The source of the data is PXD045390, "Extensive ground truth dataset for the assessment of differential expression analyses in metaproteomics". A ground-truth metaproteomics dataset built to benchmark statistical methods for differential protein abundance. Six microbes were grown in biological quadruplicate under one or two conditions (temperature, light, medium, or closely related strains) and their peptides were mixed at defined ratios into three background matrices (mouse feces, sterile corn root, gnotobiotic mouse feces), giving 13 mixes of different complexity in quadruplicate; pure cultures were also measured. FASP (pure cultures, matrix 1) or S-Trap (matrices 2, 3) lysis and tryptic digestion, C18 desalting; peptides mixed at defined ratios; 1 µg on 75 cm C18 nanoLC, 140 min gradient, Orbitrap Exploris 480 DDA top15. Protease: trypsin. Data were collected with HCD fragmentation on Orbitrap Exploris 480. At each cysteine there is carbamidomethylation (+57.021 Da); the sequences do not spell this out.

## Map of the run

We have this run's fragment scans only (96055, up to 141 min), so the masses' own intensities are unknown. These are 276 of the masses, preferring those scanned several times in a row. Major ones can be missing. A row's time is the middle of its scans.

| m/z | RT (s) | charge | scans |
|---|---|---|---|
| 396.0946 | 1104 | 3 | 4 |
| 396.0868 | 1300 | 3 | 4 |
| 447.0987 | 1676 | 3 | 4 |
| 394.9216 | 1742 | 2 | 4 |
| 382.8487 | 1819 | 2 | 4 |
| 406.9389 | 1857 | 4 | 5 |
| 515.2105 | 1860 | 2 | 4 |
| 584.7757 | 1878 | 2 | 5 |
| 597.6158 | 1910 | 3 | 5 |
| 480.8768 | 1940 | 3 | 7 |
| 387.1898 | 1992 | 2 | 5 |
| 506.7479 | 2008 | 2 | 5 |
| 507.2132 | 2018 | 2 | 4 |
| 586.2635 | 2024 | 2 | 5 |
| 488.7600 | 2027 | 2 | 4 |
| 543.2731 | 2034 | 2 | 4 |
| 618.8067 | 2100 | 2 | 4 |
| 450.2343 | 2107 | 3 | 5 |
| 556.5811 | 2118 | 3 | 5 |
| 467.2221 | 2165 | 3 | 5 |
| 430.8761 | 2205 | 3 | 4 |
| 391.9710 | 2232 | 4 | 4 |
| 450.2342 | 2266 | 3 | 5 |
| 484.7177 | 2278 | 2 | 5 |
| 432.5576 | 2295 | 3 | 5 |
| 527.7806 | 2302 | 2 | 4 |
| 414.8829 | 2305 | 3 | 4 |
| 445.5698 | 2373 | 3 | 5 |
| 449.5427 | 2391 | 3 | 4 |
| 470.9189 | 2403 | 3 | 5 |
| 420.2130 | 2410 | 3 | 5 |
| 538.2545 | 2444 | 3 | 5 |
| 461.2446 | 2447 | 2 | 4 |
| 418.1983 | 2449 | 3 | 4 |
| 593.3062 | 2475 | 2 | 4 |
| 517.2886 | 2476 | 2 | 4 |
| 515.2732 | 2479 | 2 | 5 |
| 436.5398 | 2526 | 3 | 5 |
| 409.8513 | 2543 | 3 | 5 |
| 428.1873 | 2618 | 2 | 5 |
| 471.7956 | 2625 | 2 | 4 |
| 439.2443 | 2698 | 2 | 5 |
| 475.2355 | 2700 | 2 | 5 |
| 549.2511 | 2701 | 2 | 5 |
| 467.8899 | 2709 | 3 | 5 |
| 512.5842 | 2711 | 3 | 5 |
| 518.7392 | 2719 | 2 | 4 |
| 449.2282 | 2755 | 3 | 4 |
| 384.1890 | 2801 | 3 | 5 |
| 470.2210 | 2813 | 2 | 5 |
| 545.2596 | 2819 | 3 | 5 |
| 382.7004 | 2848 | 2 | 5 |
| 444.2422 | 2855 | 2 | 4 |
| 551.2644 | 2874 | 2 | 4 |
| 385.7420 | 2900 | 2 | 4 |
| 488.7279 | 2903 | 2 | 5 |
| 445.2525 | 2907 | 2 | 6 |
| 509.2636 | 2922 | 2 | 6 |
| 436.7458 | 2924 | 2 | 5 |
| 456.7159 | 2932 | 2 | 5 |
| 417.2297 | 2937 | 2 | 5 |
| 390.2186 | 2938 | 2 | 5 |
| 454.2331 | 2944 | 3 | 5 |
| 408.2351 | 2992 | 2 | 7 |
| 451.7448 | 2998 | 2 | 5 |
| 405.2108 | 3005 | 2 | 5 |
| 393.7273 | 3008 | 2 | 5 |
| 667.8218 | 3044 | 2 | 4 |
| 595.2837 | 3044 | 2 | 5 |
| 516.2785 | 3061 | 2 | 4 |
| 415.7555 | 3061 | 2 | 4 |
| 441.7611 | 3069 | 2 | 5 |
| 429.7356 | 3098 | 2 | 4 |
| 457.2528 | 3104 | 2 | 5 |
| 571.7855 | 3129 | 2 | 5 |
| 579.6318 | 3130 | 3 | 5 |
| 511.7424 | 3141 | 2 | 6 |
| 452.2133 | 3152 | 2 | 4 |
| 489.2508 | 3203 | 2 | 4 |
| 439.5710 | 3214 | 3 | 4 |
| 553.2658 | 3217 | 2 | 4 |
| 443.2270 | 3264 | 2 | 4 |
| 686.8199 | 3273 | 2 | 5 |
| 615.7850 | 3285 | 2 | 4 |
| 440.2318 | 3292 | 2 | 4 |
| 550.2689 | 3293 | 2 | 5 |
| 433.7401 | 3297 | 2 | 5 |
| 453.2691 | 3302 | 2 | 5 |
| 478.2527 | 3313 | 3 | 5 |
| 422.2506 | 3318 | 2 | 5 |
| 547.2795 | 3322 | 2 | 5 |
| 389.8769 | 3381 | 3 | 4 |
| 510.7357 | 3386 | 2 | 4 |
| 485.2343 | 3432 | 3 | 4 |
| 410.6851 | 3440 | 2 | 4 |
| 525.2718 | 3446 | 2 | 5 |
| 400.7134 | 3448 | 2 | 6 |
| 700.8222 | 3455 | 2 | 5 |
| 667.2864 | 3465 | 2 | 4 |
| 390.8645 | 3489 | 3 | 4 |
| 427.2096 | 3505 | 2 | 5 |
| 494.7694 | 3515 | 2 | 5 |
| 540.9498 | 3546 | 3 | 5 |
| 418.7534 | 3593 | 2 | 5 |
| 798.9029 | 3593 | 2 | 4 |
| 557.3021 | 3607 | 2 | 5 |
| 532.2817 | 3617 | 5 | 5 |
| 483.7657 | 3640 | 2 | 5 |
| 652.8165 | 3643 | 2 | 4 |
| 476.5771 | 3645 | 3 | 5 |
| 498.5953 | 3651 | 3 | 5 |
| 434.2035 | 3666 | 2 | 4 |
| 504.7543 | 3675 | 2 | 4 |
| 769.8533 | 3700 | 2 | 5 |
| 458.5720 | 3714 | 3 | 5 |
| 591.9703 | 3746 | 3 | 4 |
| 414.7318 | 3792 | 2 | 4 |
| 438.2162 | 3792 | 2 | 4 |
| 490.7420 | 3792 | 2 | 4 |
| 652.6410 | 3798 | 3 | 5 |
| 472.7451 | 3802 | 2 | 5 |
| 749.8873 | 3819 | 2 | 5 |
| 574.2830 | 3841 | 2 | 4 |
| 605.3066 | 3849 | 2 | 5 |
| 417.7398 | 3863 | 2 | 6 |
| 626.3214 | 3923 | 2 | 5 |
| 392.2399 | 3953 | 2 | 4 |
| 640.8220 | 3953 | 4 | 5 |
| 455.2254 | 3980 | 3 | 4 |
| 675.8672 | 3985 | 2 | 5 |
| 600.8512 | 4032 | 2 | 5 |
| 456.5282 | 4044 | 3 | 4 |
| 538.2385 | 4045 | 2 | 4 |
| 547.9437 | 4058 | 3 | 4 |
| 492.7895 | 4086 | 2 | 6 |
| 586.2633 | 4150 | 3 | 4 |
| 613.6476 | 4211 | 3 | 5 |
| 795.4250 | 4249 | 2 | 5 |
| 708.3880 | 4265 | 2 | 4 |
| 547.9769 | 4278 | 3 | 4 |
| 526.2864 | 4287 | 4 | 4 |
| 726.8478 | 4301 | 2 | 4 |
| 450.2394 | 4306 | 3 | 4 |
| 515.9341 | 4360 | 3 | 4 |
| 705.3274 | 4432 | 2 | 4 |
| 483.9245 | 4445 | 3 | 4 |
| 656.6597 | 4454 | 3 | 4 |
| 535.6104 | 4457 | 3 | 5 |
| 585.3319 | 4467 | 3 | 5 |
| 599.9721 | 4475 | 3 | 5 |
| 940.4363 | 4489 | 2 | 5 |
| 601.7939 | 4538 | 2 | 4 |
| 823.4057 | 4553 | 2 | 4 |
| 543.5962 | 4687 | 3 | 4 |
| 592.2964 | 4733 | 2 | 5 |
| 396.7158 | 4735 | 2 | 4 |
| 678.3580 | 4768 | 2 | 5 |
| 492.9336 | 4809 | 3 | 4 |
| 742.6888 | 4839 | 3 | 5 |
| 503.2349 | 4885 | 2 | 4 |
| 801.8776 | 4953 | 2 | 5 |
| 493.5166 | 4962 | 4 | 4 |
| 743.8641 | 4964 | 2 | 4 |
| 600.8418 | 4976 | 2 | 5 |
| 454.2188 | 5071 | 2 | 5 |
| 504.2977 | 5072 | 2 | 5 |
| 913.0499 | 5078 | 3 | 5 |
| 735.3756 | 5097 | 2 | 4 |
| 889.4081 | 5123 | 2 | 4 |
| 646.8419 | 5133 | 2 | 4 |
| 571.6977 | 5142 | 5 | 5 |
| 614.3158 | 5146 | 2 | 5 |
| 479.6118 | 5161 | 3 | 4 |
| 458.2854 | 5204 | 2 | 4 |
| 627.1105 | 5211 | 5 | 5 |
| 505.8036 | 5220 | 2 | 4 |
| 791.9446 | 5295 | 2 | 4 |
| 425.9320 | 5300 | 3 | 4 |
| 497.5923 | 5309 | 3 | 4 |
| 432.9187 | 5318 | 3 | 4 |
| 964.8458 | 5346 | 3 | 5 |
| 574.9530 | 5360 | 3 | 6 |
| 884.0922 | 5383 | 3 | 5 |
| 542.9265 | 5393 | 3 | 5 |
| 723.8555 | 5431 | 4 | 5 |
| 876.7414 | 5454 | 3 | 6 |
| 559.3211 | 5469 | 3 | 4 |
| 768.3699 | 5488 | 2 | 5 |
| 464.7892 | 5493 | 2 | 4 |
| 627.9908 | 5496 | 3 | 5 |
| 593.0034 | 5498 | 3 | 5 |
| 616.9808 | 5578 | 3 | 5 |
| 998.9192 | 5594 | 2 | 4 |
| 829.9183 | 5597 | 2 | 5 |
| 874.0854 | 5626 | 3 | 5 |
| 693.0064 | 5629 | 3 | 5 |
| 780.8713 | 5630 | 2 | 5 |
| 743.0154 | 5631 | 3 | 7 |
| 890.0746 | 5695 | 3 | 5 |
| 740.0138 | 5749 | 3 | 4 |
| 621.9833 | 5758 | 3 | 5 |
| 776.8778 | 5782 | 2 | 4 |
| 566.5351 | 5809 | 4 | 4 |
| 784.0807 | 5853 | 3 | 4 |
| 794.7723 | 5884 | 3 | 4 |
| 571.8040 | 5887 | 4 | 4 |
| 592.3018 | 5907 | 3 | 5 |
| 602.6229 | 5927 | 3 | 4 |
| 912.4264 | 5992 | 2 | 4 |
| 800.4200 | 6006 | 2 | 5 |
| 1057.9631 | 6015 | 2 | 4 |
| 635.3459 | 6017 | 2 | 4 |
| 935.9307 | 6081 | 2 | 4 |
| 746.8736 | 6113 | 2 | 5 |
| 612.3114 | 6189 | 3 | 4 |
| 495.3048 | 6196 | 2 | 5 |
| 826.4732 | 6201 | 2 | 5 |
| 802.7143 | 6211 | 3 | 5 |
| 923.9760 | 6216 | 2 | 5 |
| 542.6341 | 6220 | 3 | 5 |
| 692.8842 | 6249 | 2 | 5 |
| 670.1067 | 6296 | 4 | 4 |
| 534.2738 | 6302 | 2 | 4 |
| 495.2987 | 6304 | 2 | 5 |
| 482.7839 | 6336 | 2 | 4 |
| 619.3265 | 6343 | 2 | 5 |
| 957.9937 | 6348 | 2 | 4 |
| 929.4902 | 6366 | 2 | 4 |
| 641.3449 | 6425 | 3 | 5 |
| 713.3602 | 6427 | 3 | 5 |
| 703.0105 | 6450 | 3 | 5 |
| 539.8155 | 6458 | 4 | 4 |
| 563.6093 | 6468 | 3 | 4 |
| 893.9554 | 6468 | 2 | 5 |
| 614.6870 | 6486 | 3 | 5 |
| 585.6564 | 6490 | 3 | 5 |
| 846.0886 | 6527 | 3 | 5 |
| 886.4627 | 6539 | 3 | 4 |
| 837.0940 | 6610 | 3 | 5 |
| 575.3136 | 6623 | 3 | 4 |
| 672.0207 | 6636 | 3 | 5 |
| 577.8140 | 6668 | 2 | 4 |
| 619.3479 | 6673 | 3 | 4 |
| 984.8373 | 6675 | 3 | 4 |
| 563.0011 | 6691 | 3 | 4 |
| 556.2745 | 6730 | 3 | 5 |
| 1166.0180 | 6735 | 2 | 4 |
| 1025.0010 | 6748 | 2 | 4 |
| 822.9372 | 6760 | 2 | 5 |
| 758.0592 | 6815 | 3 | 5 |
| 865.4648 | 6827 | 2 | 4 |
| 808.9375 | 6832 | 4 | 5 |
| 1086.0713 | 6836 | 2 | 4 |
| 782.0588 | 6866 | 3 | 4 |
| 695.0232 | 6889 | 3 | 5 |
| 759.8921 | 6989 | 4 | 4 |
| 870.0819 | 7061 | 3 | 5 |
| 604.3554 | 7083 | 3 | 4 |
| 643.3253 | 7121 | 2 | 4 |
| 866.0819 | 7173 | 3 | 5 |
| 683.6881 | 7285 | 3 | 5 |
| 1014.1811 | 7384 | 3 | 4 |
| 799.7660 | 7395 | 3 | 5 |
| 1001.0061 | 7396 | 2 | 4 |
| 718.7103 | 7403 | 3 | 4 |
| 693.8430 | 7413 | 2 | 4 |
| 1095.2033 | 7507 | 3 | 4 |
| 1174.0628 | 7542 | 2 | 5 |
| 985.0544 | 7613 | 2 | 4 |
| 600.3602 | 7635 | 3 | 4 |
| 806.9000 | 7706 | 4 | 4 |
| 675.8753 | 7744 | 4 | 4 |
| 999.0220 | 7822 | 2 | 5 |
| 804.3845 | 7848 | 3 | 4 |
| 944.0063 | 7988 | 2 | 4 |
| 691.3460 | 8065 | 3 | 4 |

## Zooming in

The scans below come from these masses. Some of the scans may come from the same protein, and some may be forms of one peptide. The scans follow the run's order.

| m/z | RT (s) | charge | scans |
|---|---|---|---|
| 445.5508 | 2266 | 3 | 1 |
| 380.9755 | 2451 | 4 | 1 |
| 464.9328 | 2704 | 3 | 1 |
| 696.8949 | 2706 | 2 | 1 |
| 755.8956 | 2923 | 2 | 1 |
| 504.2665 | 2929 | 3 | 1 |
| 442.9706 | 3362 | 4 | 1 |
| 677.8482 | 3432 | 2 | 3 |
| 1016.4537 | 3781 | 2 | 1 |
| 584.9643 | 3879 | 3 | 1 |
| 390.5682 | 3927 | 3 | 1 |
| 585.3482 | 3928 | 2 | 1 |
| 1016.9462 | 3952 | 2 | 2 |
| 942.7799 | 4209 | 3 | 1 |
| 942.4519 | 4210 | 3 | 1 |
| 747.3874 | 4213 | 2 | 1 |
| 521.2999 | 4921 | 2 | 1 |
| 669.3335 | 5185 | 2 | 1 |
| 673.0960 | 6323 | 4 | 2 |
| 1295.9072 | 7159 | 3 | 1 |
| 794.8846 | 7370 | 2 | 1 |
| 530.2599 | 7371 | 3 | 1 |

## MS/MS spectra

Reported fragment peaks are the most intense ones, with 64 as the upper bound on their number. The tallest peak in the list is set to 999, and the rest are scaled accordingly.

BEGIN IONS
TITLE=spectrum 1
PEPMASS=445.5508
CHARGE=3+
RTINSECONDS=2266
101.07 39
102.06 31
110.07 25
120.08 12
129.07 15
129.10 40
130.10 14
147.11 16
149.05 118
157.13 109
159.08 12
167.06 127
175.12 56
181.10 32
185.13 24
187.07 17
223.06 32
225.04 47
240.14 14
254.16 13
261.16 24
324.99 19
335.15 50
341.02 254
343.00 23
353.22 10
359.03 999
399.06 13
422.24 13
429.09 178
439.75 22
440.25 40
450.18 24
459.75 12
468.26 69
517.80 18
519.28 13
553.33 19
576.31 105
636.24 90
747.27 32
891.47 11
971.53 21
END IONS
Ions assigned:
  175.12 y1
  335.15 y2
  450.18 y3
  636.24 y5
  747.27 y6-NH3
  240.14 b2-H2O
  440.25 b4-H2O
  553.33 b5-H2O
  102.06 a1
  101.07 imm(Q)
Proposed peptide: EKVTLQGEDCR (90%)

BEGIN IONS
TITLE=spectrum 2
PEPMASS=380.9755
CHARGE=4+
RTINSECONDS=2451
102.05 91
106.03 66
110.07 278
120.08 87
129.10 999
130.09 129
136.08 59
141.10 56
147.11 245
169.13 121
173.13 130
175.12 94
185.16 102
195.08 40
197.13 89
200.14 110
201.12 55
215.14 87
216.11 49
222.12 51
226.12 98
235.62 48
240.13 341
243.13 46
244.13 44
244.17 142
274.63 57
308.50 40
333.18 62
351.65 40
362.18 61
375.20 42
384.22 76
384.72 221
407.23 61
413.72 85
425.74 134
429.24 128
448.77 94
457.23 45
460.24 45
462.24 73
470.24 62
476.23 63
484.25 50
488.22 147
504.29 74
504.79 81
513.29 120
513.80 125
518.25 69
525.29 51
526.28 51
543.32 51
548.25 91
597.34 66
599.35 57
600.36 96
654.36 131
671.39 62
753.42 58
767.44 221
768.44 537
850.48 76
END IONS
Ions assigned:
  147.11 y1
  333.18 y3
  470.24 y4
  235.62 y4++
  654.36 y6
  753.42 y7
  850.48 y8
  425.74 y8++
  543.32 b5
  129.10 y1-H2O
  130.09 y1-NH3
  526.28 b5-NH3
  102.05 imm(E)
  110.07 imm(H)
Proposed peptide: KSLVDKPVAIHGEK (99%)

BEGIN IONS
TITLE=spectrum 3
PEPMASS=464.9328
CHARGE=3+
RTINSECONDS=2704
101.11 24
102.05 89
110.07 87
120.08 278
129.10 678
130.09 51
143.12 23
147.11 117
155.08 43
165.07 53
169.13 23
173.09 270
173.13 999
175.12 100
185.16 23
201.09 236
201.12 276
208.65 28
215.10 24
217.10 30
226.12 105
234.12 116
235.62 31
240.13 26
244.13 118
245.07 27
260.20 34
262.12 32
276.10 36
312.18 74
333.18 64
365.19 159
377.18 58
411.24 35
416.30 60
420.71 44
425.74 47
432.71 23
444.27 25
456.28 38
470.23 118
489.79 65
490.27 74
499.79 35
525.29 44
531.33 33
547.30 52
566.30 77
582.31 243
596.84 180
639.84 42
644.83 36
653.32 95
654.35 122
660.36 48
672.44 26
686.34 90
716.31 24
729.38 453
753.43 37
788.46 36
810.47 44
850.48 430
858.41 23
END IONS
Compared with scan 2, the neutral mass is about 128.10 Da lighter. Shared peaks include that scan's y1, y3, y4, y4++, y6, y7, y8 and y8++.
Ions assigned:
  147.11 y1
  333.18 y3
  470.23 y4
  235.62 y4++
  654.35 y6
  753.43 y7
  850.48 y8
  425.74 y8++
  489.79 y9++
  547.30 y10++
  596.84 y11++
  201.12 b2
  810.47 b8
  129.10 y1-H2O
  130.09 y1-NH3
  312.18 b6-NH3++
  173.13 a2
  215.10 internal VD
  244.13 internal DK
  456.28 internal LVDK
  101.11 imm(K)
  102.05 imm(E)
  110.07 imm(H)
Proposed peptide: SLVDKPVAIHGEK (99%)
Probable co-eluting peptide: NFDEVKEDIRK (3+, m/z 464.91): b2 262.12, y3 416.30, y4 531.33, y5 660.36, y6 788.46

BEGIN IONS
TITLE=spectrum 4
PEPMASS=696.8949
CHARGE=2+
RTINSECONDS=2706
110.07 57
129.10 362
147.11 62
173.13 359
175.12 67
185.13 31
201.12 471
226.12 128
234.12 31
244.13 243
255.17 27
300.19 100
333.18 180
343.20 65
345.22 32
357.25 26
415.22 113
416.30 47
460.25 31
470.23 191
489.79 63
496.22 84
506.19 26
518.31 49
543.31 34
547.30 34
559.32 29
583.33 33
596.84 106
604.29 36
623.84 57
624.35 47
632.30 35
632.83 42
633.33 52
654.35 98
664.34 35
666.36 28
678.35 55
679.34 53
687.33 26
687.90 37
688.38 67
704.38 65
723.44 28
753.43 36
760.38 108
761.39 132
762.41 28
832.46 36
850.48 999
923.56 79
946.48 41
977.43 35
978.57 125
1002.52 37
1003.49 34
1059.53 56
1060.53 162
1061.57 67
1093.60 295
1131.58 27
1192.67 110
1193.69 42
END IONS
Same neutral mass as scan 3, at another charge and at about the same time. Shared peaks include that scan's y3, y4, y6, y7, y8, y9++, y10++ and y11++.
Ions assigned:
  147.11 y1
  333.18 y3
  470.23 y4
  654.35 y6
  753.43 y7
  850.48 y8
  978.57 y9
  489.79 y9++
  1093.60 y10
  547.30 y10++
  1192.67 y11
  596.84 y11++
  201.12 b2
  300.19 b3
  415.22 b4
  543.31 b5
  923.56 b9
  559.32 b11++
  623.84 b12++
  129.10 y1-H2O
  832.46 y8-H2O
  173.13 a2
  687.90 precursor-H2O++
  688.38 precursor-NH3++
  185.13 internal AI
  244.13 internal DK
  343.20 internal VDK
  518.31 internal PVAIH
  110.07 imm(H)
Proposed peptide: SLVDKPVAIHGEK (99%)

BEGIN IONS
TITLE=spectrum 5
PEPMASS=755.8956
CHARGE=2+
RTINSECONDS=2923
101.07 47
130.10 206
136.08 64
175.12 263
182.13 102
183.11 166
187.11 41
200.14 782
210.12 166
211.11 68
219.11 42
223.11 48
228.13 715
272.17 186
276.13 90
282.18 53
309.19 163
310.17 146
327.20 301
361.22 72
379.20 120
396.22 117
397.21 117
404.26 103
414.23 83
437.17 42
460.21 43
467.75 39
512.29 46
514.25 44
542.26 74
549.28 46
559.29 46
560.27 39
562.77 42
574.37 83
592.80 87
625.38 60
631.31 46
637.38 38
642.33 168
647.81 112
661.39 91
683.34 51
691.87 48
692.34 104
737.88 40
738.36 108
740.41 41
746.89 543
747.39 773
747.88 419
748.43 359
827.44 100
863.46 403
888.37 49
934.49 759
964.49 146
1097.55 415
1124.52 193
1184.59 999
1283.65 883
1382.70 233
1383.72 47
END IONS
Ions assigned:
  175.12 y1
  404.26 y3
  574.37 y5
  661.39 y6
  748.43 y7
  863.46 y8
  934.49 y9
  467.75 y9++
  1097.55 y10
  549.28 y10++
  1184.59 y11
  592.80 y11++
  1283.65 y12
  642.33 y12++
  691.87 y13++
  228.13 b2
  327.20 b3
  414.23 b4
  210.12 b2-H2O
  211.11 b2-NH3
  309.19 b3-H2O
  310.17 b3-NH3
  396.22 b4-H2O
  397.21 b4-NH3
  559.29 b5-H2O
  560.27 b5-NH3
  631.31 b6-NH3
  101.07 a1
  200.14 a2
  746.89 precursor-H2O++
  747.39 precursor-NH3++
  187.11 internal VS
  437.17 internal SYAD
  136.08 imm(Y)
Proposed peptide: QVVSYADSSGITKR (99%)
Probable co-eluting peptide: FAGICHSDIHTVR (2+, m/z 756.87): b2 219.11, b3 276.13, y4 512.29, y5 625.38, y7 827.44, b8 888.37, y8 964.49, y9 1124.52

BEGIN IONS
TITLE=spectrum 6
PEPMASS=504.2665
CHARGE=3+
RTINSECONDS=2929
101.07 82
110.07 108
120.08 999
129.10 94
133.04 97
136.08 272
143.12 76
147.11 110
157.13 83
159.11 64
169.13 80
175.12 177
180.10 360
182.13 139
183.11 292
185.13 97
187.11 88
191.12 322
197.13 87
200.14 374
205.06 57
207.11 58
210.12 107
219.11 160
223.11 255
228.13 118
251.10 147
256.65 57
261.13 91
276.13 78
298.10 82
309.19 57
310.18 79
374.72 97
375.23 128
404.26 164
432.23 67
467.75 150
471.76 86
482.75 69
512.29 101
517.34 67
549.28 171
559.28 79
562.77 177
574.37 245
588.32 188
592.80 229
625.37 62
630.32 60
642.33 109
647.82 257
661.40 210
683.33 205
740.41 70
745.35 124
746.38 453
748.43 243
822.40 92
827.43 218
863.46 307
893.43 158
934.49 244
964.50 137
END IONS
The same neutral mass as scan 5, in a different charge state and at about the same time. Shared peaks include scan 5's y6, y7, y8, y9, y9++, y10++, y11++ and y12++.
Ions assigned:
  175.12 y1
  404.26 y3
  517.34 y4
  574.37 y5
  661.40 y6
  748.43 y7
  374.72 y7++
  863.46 y8
  432.23 y8++
  934.49 y9
  467.75 y9++
  549.28 y10++
  592.80 y11++
  642.33 y12++
  228.13 b2
  210.12 b2-H2O
  309.19 b3-H2O
  310.18 b3-NH3
  559.28 b5-H2O
  630.32 b6-H2O
  745.35 b7-H2O
  101.07 a1
  200.14 a2
  136.08 imm(Y)
Proposed peptide: QVVSYADSSGITKR (99%)
Probable co-eluting peptide: FAGICHSDIHTVR (3+, m/z 504.92): b2 219.11, b3 276.13, y3 375.23, y5 625.37, y6 740.41, y7 827.43

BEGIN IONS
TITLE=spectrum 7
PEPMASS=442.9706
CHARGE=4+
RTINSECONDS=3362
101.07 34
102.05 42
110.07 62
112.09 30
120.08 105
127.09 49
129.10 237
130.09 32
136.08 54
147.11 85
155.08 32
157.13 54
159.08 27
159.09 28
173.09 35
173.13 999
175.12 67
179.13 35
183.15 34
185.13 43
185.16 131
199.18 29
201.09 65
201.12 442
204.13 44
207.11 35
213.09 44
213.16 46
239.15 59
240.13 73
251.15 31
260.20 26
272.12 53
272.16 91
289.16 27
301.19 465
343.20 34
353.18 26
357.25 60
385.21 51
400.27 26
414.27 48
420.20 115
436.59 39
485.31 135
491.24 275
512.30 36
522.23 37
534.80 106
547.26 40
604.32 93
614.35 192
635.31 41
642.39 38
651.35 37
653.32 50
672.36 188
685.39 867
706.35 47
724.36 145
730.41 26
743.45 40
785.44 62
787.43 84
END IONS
Ions assigned:
  147.11 y1
  260.20 y2
  357.25 y3
  179.13 y3++
  272.16 y5++
  614.35 y6
  251.15 b2
  129.10 y1-H2O
  130.09 y1-NH3
  102.05 imm(E)
  110.07 imm(H)
  120.08 imm(F)
Proposed peptide: IHEM[Oxidation]SFTHGVADAPLK (90%)
Probable co-eluting peptide: EAHTTLAIAMNR (3+, m/z 443.23): y1 175.12, b2 201.09, y2 289.16, y3 420.20, y4 491.24, y5 604.32, b6 653.32, b7 724.36

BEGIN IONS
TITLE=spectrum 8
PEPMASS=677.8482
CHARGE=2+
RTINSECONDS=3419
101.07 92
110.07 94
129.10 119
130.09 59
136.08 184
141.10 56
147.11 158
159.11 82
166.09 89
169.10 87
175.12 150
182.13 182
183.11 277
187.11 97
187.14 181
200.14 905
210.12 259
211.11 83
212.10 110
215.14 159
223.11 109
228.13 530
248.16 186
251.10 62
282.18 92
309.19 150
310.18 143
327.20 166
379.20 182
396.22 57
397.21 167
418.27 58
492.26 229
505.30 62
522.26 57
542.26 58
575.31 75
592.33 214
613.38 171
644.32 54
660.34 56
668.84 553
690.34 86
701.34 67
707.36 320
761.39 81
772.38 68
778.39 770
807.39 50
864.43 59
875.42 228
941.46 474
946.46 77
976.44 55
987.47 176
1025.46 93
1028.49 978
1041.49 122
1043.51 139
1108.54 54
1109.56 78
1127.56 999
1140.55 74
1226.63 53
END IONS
Compared with scan 5, this peptide measures about 156.09 Da lighter. The peaks in common include that scan's b2 and b3. Shifted by that mass: that scan's y3 to 248.16 (y2 here), y5 to 418.27 (y4 here), y6 to 505.30 (y5 here), y7 to 592.33 (y6 here), y8 to 707.36 (y7 here).
Ions assigned:
  147.11 y1
  248.16 y2
  418.27 y4
  505.30 y5
  592.33 y6
  707.36 y7
  778.39 y8
  941.46 y9
  1028.49 y10
  1127.56 y11
  1226.63 y12
  228.13 b2
  327.20 b3
  129.10 y1-H2O
  130.09 y1-NH3
  1109.56 y11-H2O
  210.12 b2-H2O
  211.11 b2-NH3
  309.19 b3-H2O
  310.18 b3-NH3
  396.22 b4-H2O
  397.21 b4-NH3
  976.44 b10-H2O
  101.07 a1
  200.14 a2
  668.84 precursor-H2O++
  159.11 internal VS-CO
  169.10 internal VS-H2O
  187.11 internal VS
  187.14 internal IT-CO
  215.14 internal IT
  223.11 internal SY-CO
  251.10 internal SY
  136.08 imm(Y)
Proposed peptide: QVVSYADSSGITK (99%)
Probable co-eluting peptide: NREIMGATNPANADEGTIR (3+, m/z 677.33): y1 175.12, y5 575.31, b5 644.32, y6 690.34, b6 701.34, b7 772.38, y8 875.42, y9 946.46, b9 987.47, y10 1043.51

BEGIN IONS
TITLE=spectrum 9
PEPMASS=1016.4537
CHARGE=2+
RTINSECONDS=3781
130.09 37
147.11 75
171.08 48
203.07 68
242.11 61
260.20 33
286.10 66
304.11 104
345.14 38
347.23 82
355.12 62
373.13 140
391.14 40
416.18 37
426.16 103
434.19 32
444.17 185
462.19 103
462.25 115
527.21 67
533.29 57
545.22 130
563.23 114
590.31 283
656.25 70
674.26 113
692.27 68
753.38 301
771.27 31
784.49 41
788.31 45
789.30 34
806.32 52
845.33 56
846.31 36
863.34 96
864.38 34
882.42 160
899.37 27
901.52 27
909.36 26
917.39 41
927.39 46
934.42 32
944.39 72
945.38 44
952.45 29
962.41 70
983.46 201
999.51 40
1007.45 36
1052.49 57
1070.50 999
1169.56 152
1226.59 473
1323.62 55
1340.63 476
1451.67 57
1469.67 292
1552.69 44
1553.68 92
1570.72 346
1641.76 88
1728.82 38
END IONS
Ions assigned:
  147.11 y1
  260.20 y2
  347.23 y3
  462.25 y4
  533.29 y5
  590.31 y6
  753.38 y7
  882.42 y8
  983.46 y9
  1070.50 y10
  1169.56 y11
  1226.59 y12
  1340.63 y13
  1469.67 y14
  1570.72 y15
  1641.76 y16
  203.07 b2
  304.11 b3
  391.14 b4
  462.19 b5
  563.23 b6
  692.27 b7
  806.32 b8
  863.34 b9
  962.41 b10
  130.09 y1-NH3
  1052.49 y10-H2O
  1323.62 y13-NH3
  1451.67 y14-H2O
  1553.68 y15-NH3
  286.10 b3-H2O
  373.13 b4-H2O
  444.17 b5-H2O
  545.22 b6-H2O
  674.26 b7-H2O
  788.31 b8-H2O
  789.30 b8-NH3
  845.33 b9-H2O
  846.31 b9-NH3
  944.39 b10-H2O
  945.38 b10-NH3
  434.19 a5
  1007.45 precursor-H2O++
  345.14 internal TEN
  416.18 internal ATEN
Proposed peptide: SDTSATENGVSTEYGADSIK (99%)

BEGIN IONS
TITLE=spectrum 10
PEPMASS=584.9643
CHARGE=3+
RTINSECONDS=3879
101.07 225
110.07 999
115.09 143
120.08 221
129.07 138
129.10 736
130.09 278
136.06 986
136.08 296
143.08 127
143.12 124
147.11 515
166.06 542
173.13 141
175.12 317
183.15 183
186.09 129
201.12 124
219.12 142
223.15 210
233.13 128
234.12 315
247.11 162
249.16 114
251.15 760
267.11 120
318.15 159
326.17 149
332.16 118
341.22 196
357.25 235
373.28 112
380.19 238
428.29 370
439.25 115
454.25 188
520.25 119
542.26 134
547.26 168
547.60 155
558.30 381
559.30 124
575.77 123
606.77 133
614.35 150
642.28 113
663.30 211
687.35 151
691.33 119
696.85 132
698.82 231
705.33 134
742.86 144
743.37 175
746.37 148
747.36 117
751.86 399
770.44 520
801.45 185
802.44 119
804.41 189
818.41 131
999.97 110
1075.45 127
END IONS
Relative to scan 7, this peptide measures about 15.98 Da lighter. The peaks in common include that scan's b2, y1, y3 and y6.
Ions assigned:
  147.11 y1
  357.25 y3
  428.29 y4
  614.35 y6
  770.44 y8
  454.25 y9++
  687.35 y13++
  751.86 y14++
  251.15 b2
  380.19 b3
  663.30 b12++
  698.82 b13++
  129.10 y1-H2O
  130.09 y1-NH3
  742.86 y14-H2O++
  247.11 b4-H2O++
  223.15 a2
  267.11 internal HE
  110.07 imm(H)
  120.08 imm(F)
  743.37 y14-H2O++ isotope
Proposed peptide: IHEMSFTHGVADAPLK (99%)

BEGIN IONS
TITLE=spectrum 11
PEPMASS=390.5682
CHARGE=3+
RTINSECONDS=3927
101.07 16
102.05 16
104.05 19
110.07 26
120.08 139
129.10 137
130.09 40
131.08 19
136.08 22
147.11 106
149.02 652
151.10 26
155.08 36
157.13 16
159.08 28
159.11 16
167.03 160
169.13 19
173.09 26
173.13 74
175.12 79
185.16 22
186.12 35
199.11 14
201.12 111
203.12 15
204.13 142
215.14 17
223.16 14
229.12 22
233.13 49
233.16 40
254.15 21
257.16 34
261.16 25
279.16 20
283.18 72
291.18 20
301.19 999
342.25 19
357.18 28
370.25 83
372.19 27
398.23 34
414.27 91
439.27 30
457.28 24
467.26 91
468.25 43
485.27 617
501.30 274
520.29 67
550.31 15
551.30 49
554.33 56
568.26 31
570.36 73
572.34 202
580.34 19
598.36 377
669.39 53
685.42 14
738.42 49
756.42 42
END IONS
Ions assigned:
  147.11 y1
  204.13 y2
  301.19 y3
  151.10 y3++
  414.27 y4
  501.30 y5
  572.34 y6
  685.42 y7
  186.12 b2
  257.16 b3
  370.25 b4
  485.27 b5
  598.36 b6
  669.39 b7
  756.42 b8
  129.10 y1-H2O
  130.09 y1-NH3
  283.18 y3-H2O
  554.33 y6-H2O
  120.08 b3-H2O++
  467.26 b5-H2O
  468.25 b5-NH3
  580.34 b6-H2O
  738.42 b8-H2O
  342.25 a4
  457.28 a5
  570.36 a6
  131.08 internal AS-CO
  155.08 internal PG
  159.08 internal AS
  173.13 internal SL-CO
  201.12 internal SL
  229.12 internal LD
  357.18 internal GALD
Proposed peptide: KGALDIASLPGK (99%)

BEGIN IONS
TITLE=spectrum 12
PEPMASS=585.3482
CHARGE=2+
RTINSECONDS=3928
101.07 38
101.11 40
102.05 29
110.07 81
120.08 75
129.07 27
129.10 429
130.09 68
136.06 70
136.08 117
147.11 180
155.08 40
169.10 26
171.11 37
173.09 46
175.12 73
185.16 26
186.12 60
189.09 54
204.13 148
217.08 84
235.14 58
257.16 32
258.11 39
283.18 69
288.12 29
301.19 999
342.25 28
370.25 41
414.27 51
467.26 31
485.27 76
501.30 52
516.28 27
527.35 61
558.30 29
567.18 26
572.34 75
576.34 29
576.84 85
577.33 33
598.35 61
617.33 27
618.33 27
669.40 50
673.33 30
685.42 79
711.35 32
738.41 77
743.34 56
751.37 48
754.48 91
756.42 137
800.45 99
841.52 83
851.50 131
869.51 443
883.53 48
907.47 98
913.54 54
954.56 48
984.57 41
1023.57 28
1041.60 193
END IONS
The same neutral mass as scan 11, in a different charge state and at about the same time. The peaks in common include scan 11's b8, y1, y2, y3, y4, y5, y6 and y7.
Ions assigned:
  147.11 y1
  204.13 y2
  301.19 y3
  414.27 y4
  501.30 y5
  572.34 y6
  685.42 y7
  800.45 y8
  913.54 y9
  984.57 y10
  1041.60 y11
  186.12 b2
  257.16 b3
  370.25 b4
  485.27 b5
  598.35 b6
  669.40 b7
  756.42 b8
  869.51 b9
  1023.57 b11
  129.10 y1-H2O
  130.09 y1-NH3
  283.18 y3-H2O
  169.10 b2-NH3
  467.26 b5-H2O
  738.41 b8-H2O
  851.50 b9-H2O
  101.11 a1
  342.25 a4
  841.52 a9
  576.34 precursor-H2O++
  576.84 precursor-NH3++
  101.07 internal GA-CO
  129.07 internal GA
  155.08 internal PG
Proposed peptide: KGALDIASLPGK (99%)

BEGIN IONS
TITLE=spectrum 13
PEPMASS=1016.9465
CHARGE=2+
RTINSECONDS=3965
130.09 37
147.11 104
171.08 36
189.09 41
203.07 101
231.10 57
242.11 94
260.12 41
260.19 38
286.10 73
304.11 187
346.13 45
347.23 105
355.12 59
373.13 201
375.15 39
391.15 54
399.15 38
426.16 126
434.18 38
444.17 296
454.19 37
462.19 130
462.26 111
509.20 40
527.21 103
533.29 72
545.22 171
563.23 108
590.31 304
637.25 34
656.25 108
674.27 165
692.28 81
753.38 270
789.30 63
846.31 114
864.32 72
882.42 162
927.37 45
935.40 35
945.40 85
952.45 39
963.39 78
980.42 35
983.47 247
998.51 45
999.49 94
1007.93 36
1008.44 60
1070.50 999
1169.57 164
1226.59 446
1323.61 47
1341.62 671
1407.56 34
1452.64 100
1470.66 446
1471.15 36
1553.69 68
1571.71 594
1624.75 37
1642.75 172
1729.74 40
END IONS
Relative to scan 9, the neutral mass is about 0.99 Da heavier. Shared peaks include scan 9's y5, y6, y7, y8, y9, y10, y11 and y12. Shifted by that mass: scan 9's b9 to 864.32, b10 to 963.39, y13 to 1341.62, y14 to 1470.66, y15 to 1571.71.
Ions assigned:
  147.11 y1
  260.19 y2
  347.23 y3
  462.26 y4
  533.29 y5
  590.31 y6
  753.38 y7
  882.42 y8
  983.47 y9
  1070.50 y10
  1169.57 y11
  1226.59 y12
  1341.62 y13
  1470.66 y14
  1571.71 y15
  1642.75 y16
  203.07 b2
  304.11 b3
  391.15 b4
  563.23 b6
  692.28 b7
  864.32 b9
  963.39 b10
  130.09 y1-NH3
  1323.61 y13-H2O
  1452.64 y14-H2O
  1553.69 y15-H2O
  1624.75 y16-H2O
  286.10 b3-H2O
  373.13 b4-H2O
  444.17 b5-H2O
  545.22 b6-H2O
  674.27 b7-H2O
  846.31 b9-H2O
  935.40 a10
  1007.93 precursor-H2O++
  1008.44 precursor-NH3++
  171.08 internal TS-H2O
  189.09 internal TS
  231.10 internal TE
  242.11 internal TSA-H2O
  260.12 internal TSA
  346.13 internal TEN[Deamidated]
  375.15 internal DTSA
Proposed peptide: SDTSATEN[Deamidated]GVSTEYGADSIK (99%)

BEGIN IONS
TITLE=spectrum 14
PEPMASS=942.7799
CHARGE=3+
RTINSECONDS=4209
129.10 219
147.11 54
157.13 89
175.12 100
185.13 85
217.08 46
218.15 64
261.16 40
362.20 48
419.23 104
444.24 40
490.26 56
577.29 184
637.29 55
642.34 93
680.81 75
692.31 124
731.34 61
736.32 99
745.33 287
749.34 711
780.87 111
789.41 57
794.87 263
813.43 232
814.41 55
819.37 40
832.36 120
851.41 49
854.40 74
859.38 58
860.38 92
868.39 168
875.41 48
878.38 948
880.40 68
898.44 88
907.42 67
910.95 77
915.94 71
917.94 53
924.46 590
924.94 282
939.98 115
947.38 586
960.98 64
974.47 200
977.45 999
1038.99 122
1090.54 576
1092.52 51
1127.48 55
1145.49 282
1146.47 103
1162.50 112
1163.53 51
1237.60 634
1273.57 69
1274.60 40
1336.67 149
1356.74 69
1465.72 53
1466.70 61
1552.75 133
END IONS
Ions assigned:
  147.11 y1
  218.15 y2
  362.20 y4
  419.23 y5
  490.26 y6
  577.29 y7
  692.31 y8
  749.34 y9
  878.38 y10
  977.45 y11
  1090.54 y12
  1237.60 y13
  1336.67 y14
  1465.72 y15
  1552.75 y16
  939.98 y19++
  185.13 b2
  832.36 b7
  947.38 b8
  1145.49 b10
  1273.57 b11
  637.29 b11++
  680.81 b12++
  745.33 b13++
  794.87 b14++
  868.39 b15++
  924.94 b16++
  974.47 b17++
  1038.99 b18++
  129.10 y1-H2O
  731.34 y9-H2O
  1127.48 b10-H2O
  736.32 b13-H2O++
  915.94 b16-H2O++
  157.13 a2
  217.08 internal SE
  261.16 internal FL
  444.24 internal KSEV
  642.34 internal PTKSEV
Proposed peptide: LADCSERDPTKSEVFLVEGDSAGGSAK as its M+1 isotope (99%)

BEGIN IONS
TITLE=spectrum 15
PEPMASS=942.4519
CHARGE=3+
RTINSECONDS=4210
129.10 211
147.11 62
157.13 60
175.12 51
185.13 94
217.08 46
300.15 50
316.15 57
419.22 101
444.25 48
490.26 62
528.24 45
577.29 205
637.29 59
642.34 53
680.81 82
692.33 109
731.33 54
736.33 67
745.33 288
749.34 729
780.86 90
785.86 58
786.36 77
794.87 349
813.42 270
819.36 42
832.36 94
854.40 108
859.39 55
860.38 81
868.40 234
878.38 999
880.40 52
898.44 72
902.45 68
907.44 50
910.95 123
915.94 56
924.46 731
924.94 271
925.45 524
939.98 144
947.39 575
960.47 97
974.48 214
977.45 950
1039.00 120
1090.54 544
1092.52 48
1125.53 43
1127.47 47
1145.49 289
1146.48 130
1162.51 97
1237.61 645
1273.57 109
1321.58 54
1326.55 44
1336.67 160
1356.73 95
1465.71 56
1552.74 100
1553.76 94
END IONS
Ions assigned:
  147.11 y1
  419.22 y5
  490.26 y6
  577.29 y7
  692.33 y8
  749.34 y9
  878.38 y10
  977.45 y11
  1090.54 y12
  1237.61 y13
  1336.67 y14
  1465.71 y15
  1552.74 y16
  939.98 y19++
  185.13 b2
  300.15 b3
  832.36 b7
  947.39 b8
  1145.49 b10
  1273.57 b11
  637.29 b11++
  680.81 b12++
  745.33 b13++
  794.87 b14++
  868.40 b15++
  924.94 b16++
  974.48 b17++
  1039.00 b18++
  129.10 y1-H2O
  731.33 y9-H2O
  860.38 y10-H2O
  1127.47 b10-H2O
  736.33 b13-H2O++
  785.86 b14-H2O++
  786.36 b14-NH3++
  859.39 b15-H2O++
  915.94 b16-H2O++
  157.13 a2
  217.08 internal SE
  316.15 internal SEV
  444.25 internal KSEV
  642.34 internal PTKSEV
  925.45 b16++ isotope
Proposed peptide: LADCSERDPTKSEVFLVEGDSAGGSAK (99%)

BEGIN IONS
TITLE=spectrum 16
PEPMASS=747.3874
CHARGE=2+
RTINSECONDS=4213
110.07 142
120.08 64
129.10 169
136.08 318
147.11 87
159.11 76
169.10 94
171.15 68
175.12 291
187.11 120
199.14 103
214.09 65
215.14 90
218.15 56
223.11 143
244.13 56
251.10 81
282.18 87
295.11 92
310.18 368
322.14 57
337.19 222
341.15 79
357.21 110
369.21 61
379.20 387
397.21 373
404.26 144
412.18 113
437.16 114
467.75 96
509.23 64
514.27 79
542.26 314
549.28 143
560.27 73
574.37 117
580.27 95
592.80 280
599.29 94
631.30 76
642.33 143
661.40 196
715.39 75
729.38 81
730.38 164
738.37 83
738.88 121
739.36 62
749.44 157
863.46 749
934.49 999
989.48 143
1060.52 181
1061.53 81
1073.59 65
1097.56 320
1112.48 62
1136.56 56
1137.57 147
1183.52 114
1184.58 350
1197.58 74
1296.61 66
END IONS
Relative to scan 5, this peptide measures about 17.02 Da lighter. Recurring here: that scan's y8, y9, y9++, y10, y10++, y11, y11++ and y12++. Moved by the same mass: that scan's b4 to 397.21.
Ions assigned:
  175.12 y1
  404.26 y3
  574.37 y5
  661.40 y6
  863.46 y8
  934.49 y9
  467.75 y9++
  1097.56 y10
  549.28 y10++
  1184.58 y11
  592.80 y11++
  642.33 y12++
  310.18 b3
  397.21 b4
  560.27 b5
  631.30 b6
  379.20 b4-H2O
  542.26 b5-H2O
  282.18 a3
  369.21 a4
  738.37 precursor-H2O++
  738.88 precursor-NH3++
  159.11 internal VS-CO
  169.10 internal VS-H2O
  171.15 internal VV-CO
  187.11 internal VS
  199.14 internal VV
  215.14 internal IT
  223.11 internal SY-CO
  251.10 internal SY
  322.14 internal SYA
  437.16 internal SYAD
  136.08 imm(Y)
Proposed peptide: [Gln->pyro-Glu]-QVVSYADSSGITKR (99%)

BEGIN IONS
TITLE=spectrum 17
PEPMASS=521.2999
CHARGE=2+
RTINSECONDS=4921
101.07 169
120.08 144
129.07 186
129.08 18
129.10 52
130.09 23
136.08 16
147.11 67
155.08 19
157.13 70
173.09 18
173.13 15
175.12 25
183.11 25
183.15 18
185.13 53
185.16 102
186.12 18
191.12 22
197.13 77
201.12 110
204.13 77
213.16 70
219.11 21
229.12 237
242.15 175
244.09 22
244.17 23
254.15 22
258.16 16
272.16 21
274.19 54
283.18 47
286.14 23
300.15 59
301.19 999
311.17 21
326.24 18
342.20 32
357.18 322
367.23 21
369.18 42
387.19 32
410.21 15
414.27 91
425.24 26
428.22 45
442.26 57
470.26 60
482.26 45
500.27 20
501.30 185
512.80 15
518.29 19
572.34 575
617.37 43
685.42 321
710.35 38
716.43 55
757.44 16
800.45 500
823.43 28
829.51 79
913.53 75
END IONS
Relative to scan 12, this peptide measures about 128.10 Da lighter. Recurring here: that scan's y2, y3, y4, y5, y6, y7, y8 and y9. Shifted by that mass: that scan's b3 to 129.07 (b2 here), b4 to 242.15 (b3 here), b5 to 357.18 (b4 here), b6 to 470.26 (b5 here).
Ions assigned:
  147.11 y1
  204.13 y2
  301.19 y3
  414.27 y4
  501.30 y5
  572.34 y6
  685.42 y7
  800.45 y8
  913.53 y9
  129.07 b2
  242.15 b3
  357.18 b4
  470.26 b5
  129.10 y1-H2O
  130.09 y1-NH3
  186.12 y2-H2O
  283.18 y3-H2O
  101.07 a2
  442.26 a5
  155.08 internal PG
  157.13 internal AL-CO
  173.13 internal SL-CO
  183.11 internal SL-H2O
  185.13 internal AL
  201.12 internal SL
  229.12 internal LD
  300.15 internal ALD
  342.20 internal LDI
  387.19 internal DIAS
Proposed peptide: GALDIASLPGK (99%)
Probable co-eluting peptide: VLLVVNVASK (2+, m/z 521.34): b2 213.16, b3 326.24, y5 518.29, y7 716.43, y8 829.51

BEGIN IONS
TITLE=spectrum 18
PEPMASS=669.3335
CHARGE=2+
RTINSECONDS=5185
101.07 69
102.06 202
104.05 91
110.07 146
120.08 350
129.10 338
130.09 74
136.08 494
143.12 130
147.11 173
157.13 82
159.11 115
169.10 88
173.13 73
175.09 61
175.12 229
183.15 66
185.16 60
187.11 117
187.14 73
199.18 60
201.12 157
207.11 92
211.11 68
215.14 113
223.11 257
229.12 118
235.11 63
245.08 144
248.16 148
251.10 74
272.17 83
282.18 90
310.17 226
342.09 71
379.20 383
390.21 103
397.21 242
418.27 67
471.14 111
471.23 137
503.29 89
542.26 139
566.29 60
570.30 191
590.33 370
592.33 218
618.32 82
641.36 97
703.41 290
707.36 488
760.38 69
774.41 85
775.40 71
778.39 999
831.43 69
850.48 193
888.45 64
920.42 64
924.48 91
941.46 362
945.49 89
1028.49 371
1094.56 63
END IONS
Compared with scan 8, this peptide measures about 17.03 Da lighter. Shared peaks include scan 8's y1, y2, y4, y6, y7, y8, y9 and y10. Shifted by that mass: that scan's b2 to 211.11, b3 to 310.17.
Ions assigned:
  147.11 y1
  248.16 y2
  418.27 y4
  592.33 y6
  707.36 y7
  778.39 y8
  941.46 y9
  471.23 y9++
  1028.49 y10
  211.11 b2
  310.17 b3
  397.21 b4
  129.10 y1-H2O
  130.09 y1-NH3
  760.38 y8-H2O
  379.20 b4-H2O
  542.26 b5-H2O
  282.18 a3
  159.11 internal VS-CO
  169.10 internal VS-H2O
  187.11 internal VS
  187.14 internal IT-CO
  207.11 internal YA-CO
  215.14 internal IT
  223.11 internal SY-CO
  235.11 internal YA
  251.10 internal SY
  101.07 imm(Q)
  136.08 imm(Y)
Proposed peptide: [Gln->pyro-Glu]-QVVSYADSSGITK (99%)
Probable co-eluting peptide: EDDEFLSLSQR (2+, m/z 669.81): y1 175.12, b2 245.08, y3 390.21, y5 590.33, y6 703.41, y7 850.48

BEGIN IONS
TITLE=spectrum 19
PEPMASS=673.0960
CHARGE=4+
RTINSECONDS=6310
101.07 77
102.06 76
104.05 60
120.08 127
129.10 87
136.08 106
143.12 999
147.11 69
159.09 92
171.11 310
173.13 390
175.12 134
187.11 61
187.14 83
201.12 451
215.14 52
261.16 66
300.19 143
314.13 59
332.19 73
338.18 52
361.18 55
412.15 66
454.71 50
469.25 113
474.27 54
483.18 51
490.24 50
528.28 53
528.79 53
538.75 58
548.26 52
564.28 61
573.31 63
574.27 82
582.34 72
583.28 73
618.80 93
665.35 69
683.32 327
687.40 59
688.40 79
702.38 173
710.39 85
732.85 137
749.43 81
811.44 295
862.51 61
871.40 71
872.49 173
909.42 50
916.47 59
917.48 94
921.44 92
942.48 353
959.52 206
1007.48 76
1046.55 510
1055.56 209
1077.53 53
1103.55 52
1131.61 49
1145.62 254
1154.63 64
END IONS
Ions assigned:
  147.11 y1
  261.16 y3
  332.19 y4
  469.25 y5
  582.34 y6
  710.39 y7
  811.44 y8
  942.48 y9
  1055.56 y10
  528.28 y10++
  1154.63 y11
  171.11 b2
  129.10 y1-H2O
  187.11 y2-NH3
  143.12 a2
  314.13 internal PTD
  564.28 internal PTDIH
  101.07 imm(Q)
  102.06 imm(E)
  104.05 imm(M)
  528.79 y10++ isotope
Proposed peptide: GIPTDIHTGEGVSAAEVIMTQLHAGGK (90%)

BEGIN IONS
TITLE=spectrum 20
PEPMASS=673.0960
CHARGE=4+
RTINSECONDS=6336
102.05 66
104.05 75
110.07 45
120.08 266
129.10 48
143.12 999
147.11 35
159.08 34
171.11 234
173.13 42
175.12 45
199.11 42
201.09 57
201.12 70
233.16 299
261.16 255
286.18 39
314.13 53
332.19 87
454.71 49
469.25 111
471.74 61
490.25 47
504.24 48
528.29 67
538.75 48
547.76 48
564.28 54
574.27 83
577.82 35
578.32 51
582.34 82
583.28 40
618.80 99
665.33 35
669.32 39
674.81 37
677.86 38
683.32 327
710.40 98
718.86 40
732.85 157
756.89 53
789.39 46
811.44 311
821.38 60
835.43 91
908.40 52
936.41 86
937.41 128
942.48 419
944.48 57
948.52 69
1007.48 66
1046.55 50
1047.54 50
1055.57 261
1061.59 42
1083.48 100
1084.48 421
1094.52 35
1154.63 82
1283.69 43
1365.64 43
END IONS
The same precursor as scan 19 and at about the same time. Shared peaks include scan 19's y5, y6, y7, y8, y9, y10, y10++ and y11.
Ions assigned:
  147.11 y1
  261.16 y3
  332.19 y4
  469.25 y5
  582.34 y6
  710.40 y7
  811.44 y8
  942.48 y9
  471.74 y9++
  1055.57 y10
  528.29 y10++
  1154.63 y11
  577.82 y11++
  1283.69 y12
  677.86 y13++
  756.89 y15++
  171.11 b2
  835.43 b8
  129.10 y1-H2O
  143.12 a2
  159.08 internal TG
  199.11 internal PT
  201.09 internal AE
  314.13 internal PTD
  564.28 internal PTDIH
  665.33 internal PTDIHT
  102.05 imm(E)
  104.05 imm(M)
  110.07 imm(H)
Proposed peptide: GIPTDIHTGEGVSAAEVIMTQLHAGGK (99%)

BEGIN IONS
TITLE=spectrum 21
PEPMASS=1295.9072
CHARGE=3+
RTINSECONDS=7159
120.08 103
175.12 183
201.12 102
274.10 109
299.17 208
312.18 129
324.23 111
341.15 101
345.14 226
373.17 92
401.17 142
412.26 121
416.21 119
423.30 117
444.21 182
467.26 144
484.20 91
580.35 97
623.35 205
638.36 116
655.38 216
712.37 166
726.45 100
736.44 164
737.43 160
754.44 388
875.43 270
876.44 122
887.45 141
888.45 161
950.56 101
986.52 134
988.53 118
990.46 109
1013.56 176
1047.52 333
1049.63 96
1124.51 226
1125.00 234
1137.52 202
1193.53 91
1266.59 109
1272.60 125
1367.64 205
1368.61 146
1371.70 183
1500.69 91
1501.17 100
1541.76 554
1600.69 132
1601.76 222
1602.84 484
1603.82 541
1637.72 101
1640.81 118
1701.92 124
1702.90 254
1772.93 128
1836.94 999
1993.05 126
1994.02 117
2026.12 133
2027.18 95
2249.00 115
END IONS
Ions assigned:
  175.12 y1
  312.18 y2
  712.37 y6
  875.43 y7
  990.46 y8
  1137.52 y9
  1266.59 y10
  1367.64 y11
  1124.51 y19++
  201.12 b2
  373.17 b4
  444.21 b5
  416.21 a5
  120.08 imm(F)
Proposed peptide: VTGDAPNETGTEVSFMPSTDTFTMTEFDYGTLEHR as its M+2 isotope (80%); VTGDAPN[Deamidated]ETGTEVSFMPSTDTFTMTEFDYGTLEHR as its M+1 isotope (5%)
A deamidated peptide is hard to tell from a heavier isotope of the unmodified one.

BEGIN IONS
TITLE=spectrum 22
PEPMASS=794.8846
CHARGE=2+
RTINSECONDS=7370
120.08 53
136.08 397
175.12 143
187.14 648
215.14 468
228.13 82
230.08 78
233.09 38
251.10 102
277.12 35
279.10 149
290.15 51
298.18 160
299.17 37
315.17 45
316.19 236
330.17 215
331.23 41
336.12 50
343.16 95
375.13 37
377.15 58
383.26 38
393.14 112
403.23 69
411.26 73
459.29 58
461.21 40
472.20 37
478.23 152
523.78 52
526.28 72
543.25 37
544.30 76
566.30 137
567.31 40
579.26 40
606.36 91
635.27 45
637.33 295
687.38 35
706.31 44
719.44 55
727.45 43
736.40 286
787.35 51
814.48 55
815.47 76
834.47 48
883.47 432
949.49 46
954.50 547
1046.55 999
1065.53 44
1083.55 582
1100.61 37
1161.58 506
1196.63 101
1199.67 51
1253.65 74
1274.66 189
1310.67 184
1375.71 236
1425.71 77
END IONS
Ions assigned:
  175.12 y1
  290.15 y2
  403.23 y3
  566.30 y4
  637.33 y5
  736.40 y6
  883.47 y7
  954.50 y8
  1083.55 y9
  1196.63 y10
  1253.65 y11
  1310.67 y12
  1425.71 y13
  279.10 b2
  336.12 b3
  393.14 b4
  635.27 b6
  1065.53 y9-H2O
  375.13 b4-H2O
  251.10 a2
  228.13 internal GGL
  230.08 internal DGG
  343.16 internal DGGL
  120.08 imm(F)
  136.08 imm(Y)
Proposed peptide: YDGGLEAFVAYLDR (99%)
Probable co-eluting peptide: TLTLDPDDIFGAALK (2+, m/z 795.43): b2 215.14, b3 316.19, y3 331.23, y5 459.29, y6 606.36, y7 719.44, y8 834.47, y9 949.49, y10 1046.55, y11 1161.58, y12 1274.66, y13 1375.71

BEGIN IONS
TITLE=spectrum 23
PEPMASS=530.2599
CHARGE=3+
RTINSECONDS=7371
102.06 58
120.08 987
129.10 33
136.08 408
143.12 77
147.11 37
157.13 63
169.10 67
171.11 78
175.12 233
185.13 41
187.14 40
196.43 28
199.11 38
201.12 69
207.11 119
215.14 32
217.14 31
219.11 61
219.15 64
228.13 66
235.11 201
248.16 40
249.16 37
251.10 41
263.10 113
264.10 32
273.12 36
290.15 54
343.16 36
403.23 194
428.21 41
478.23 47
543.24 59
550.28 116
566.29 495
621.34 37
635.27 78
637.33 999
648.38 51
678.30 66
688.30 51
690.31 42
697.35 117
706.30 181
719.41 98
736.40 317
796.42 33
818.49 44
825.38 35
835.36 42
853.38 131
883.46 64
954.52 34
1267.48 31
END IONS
The same neutral mass as scan 22, in a different charge state and at about the same time. The peaks in common include scan 22's b6, y1, y2, y3, y4, y5, y6 and y7.
Ions assigned:
  175.12 y1
  290.15 y2
  403.23 y3
  566.29 y4
  637.33 y5
  736.40 y6
  883.46 y7
  635.27 b6
  706.30 b7
  853.38 b8
  273.12 y2-NH3
  688.30 b7-H2O
  835.36 b8-H2O
  251.10 a2
  825.38 a8
  143.12 internal GL-CO
  171.11 internal GL
  207.11 internal AY-CO
  219.11 internal AF
  228.13 internal GGL
  235.11 internal AY
  343.16 internal DGGL
  102.06 imm(E)
  120.08 imm(F)
  136.08 imm(Y)
Proposed peptide: YDGGLEAFVAYLDR (99%)

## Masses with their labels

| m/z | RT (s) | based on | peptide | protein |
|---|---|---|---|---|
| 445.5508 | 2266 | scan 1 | EKVTLQGEDCR | gyrB1 |
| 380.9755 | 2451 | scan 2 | KSLVDKPVAIHGEK | gyrB1 |
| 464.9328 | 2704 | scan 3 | SLVDKPVAIHGEK | gyrB1 |
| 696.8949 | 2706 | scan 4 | SLVDKPVAIHGEK | gyrB1 |
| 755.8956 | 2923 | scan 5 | QVVSYADSSGITKR | gyrB1 |
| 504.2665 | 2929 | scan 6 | QVVSYADSSGITKR | gyrB1 |
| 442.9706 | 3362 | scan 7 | IHEM[Oxidation]SFTHGVADAPLK | gyrB1 |
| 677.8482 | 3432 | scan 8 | QVVSYADSSGITK | gyrB1 |
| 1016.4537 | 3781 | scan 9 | SDTSATENGVSTEYGADSIK | gyrB1 |
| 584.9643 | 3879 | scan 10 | IHEMSFTHGVADAPLK | gyrB1 |
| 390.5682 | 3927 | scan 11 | KGALDIASLPGK | gyrB1 |
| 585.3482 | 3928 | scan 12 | KGALDIASLPGK | gyrB1 |
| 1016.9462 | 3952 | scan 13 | SDTSATEN[Deamidated]GVSTEYGADSIK | gyrB1 |
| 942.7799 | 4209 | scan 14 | LADCSERDPTKSEVFLVEGDSAGGSAK as its M+1 isotope | gyrB1 |
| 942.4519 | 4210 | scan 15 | LADCSERDPTKSEVFLVEGDSAGGSAK | gyrB1 |
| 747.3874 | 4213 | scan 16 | [Gln->pyro-Glu]-QVVSYADSSGITKR | gyrB1 |
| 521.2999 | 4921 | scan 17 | GALDIASLPGK | gyrB1 |
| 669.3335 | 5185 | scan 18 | [Gln->pyro-Glu]-QVVSYADSSGITK | gyrB1 |
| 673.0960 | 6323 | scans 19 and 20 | GIPTDIHTGEGVSAAEVIMTQLHAGGK | gyrB1 |
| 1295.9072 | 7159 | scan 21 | VTGDAPNETGTEVSFMPSTDTFTMTEFDYGTLEHR as its M+2 isotope (uncertain) | gyrB1 |
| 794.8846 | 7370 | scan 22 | YDGGLEAFVAYLDR | gyrB1 |
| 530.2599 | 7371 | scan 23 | YDGGLEAFVAYLDR | gyrB1 |

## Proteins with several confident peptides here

- Scans 1, 2, 3, 4, 5, 6, 7, 8, 9, 10, 11, 12, 13, 14, 15, 16, 17, 18, 19, 20, 21, 22 and 23: 13 peptides of DNA gyrase subunit B (gyrB1, Q1MNE5, Rhizobium johnstonii). These scans cover residues 2-21, 87-113, 150-200, 230-243, 246-259, 304-328 and 407-445 of its 811 residues.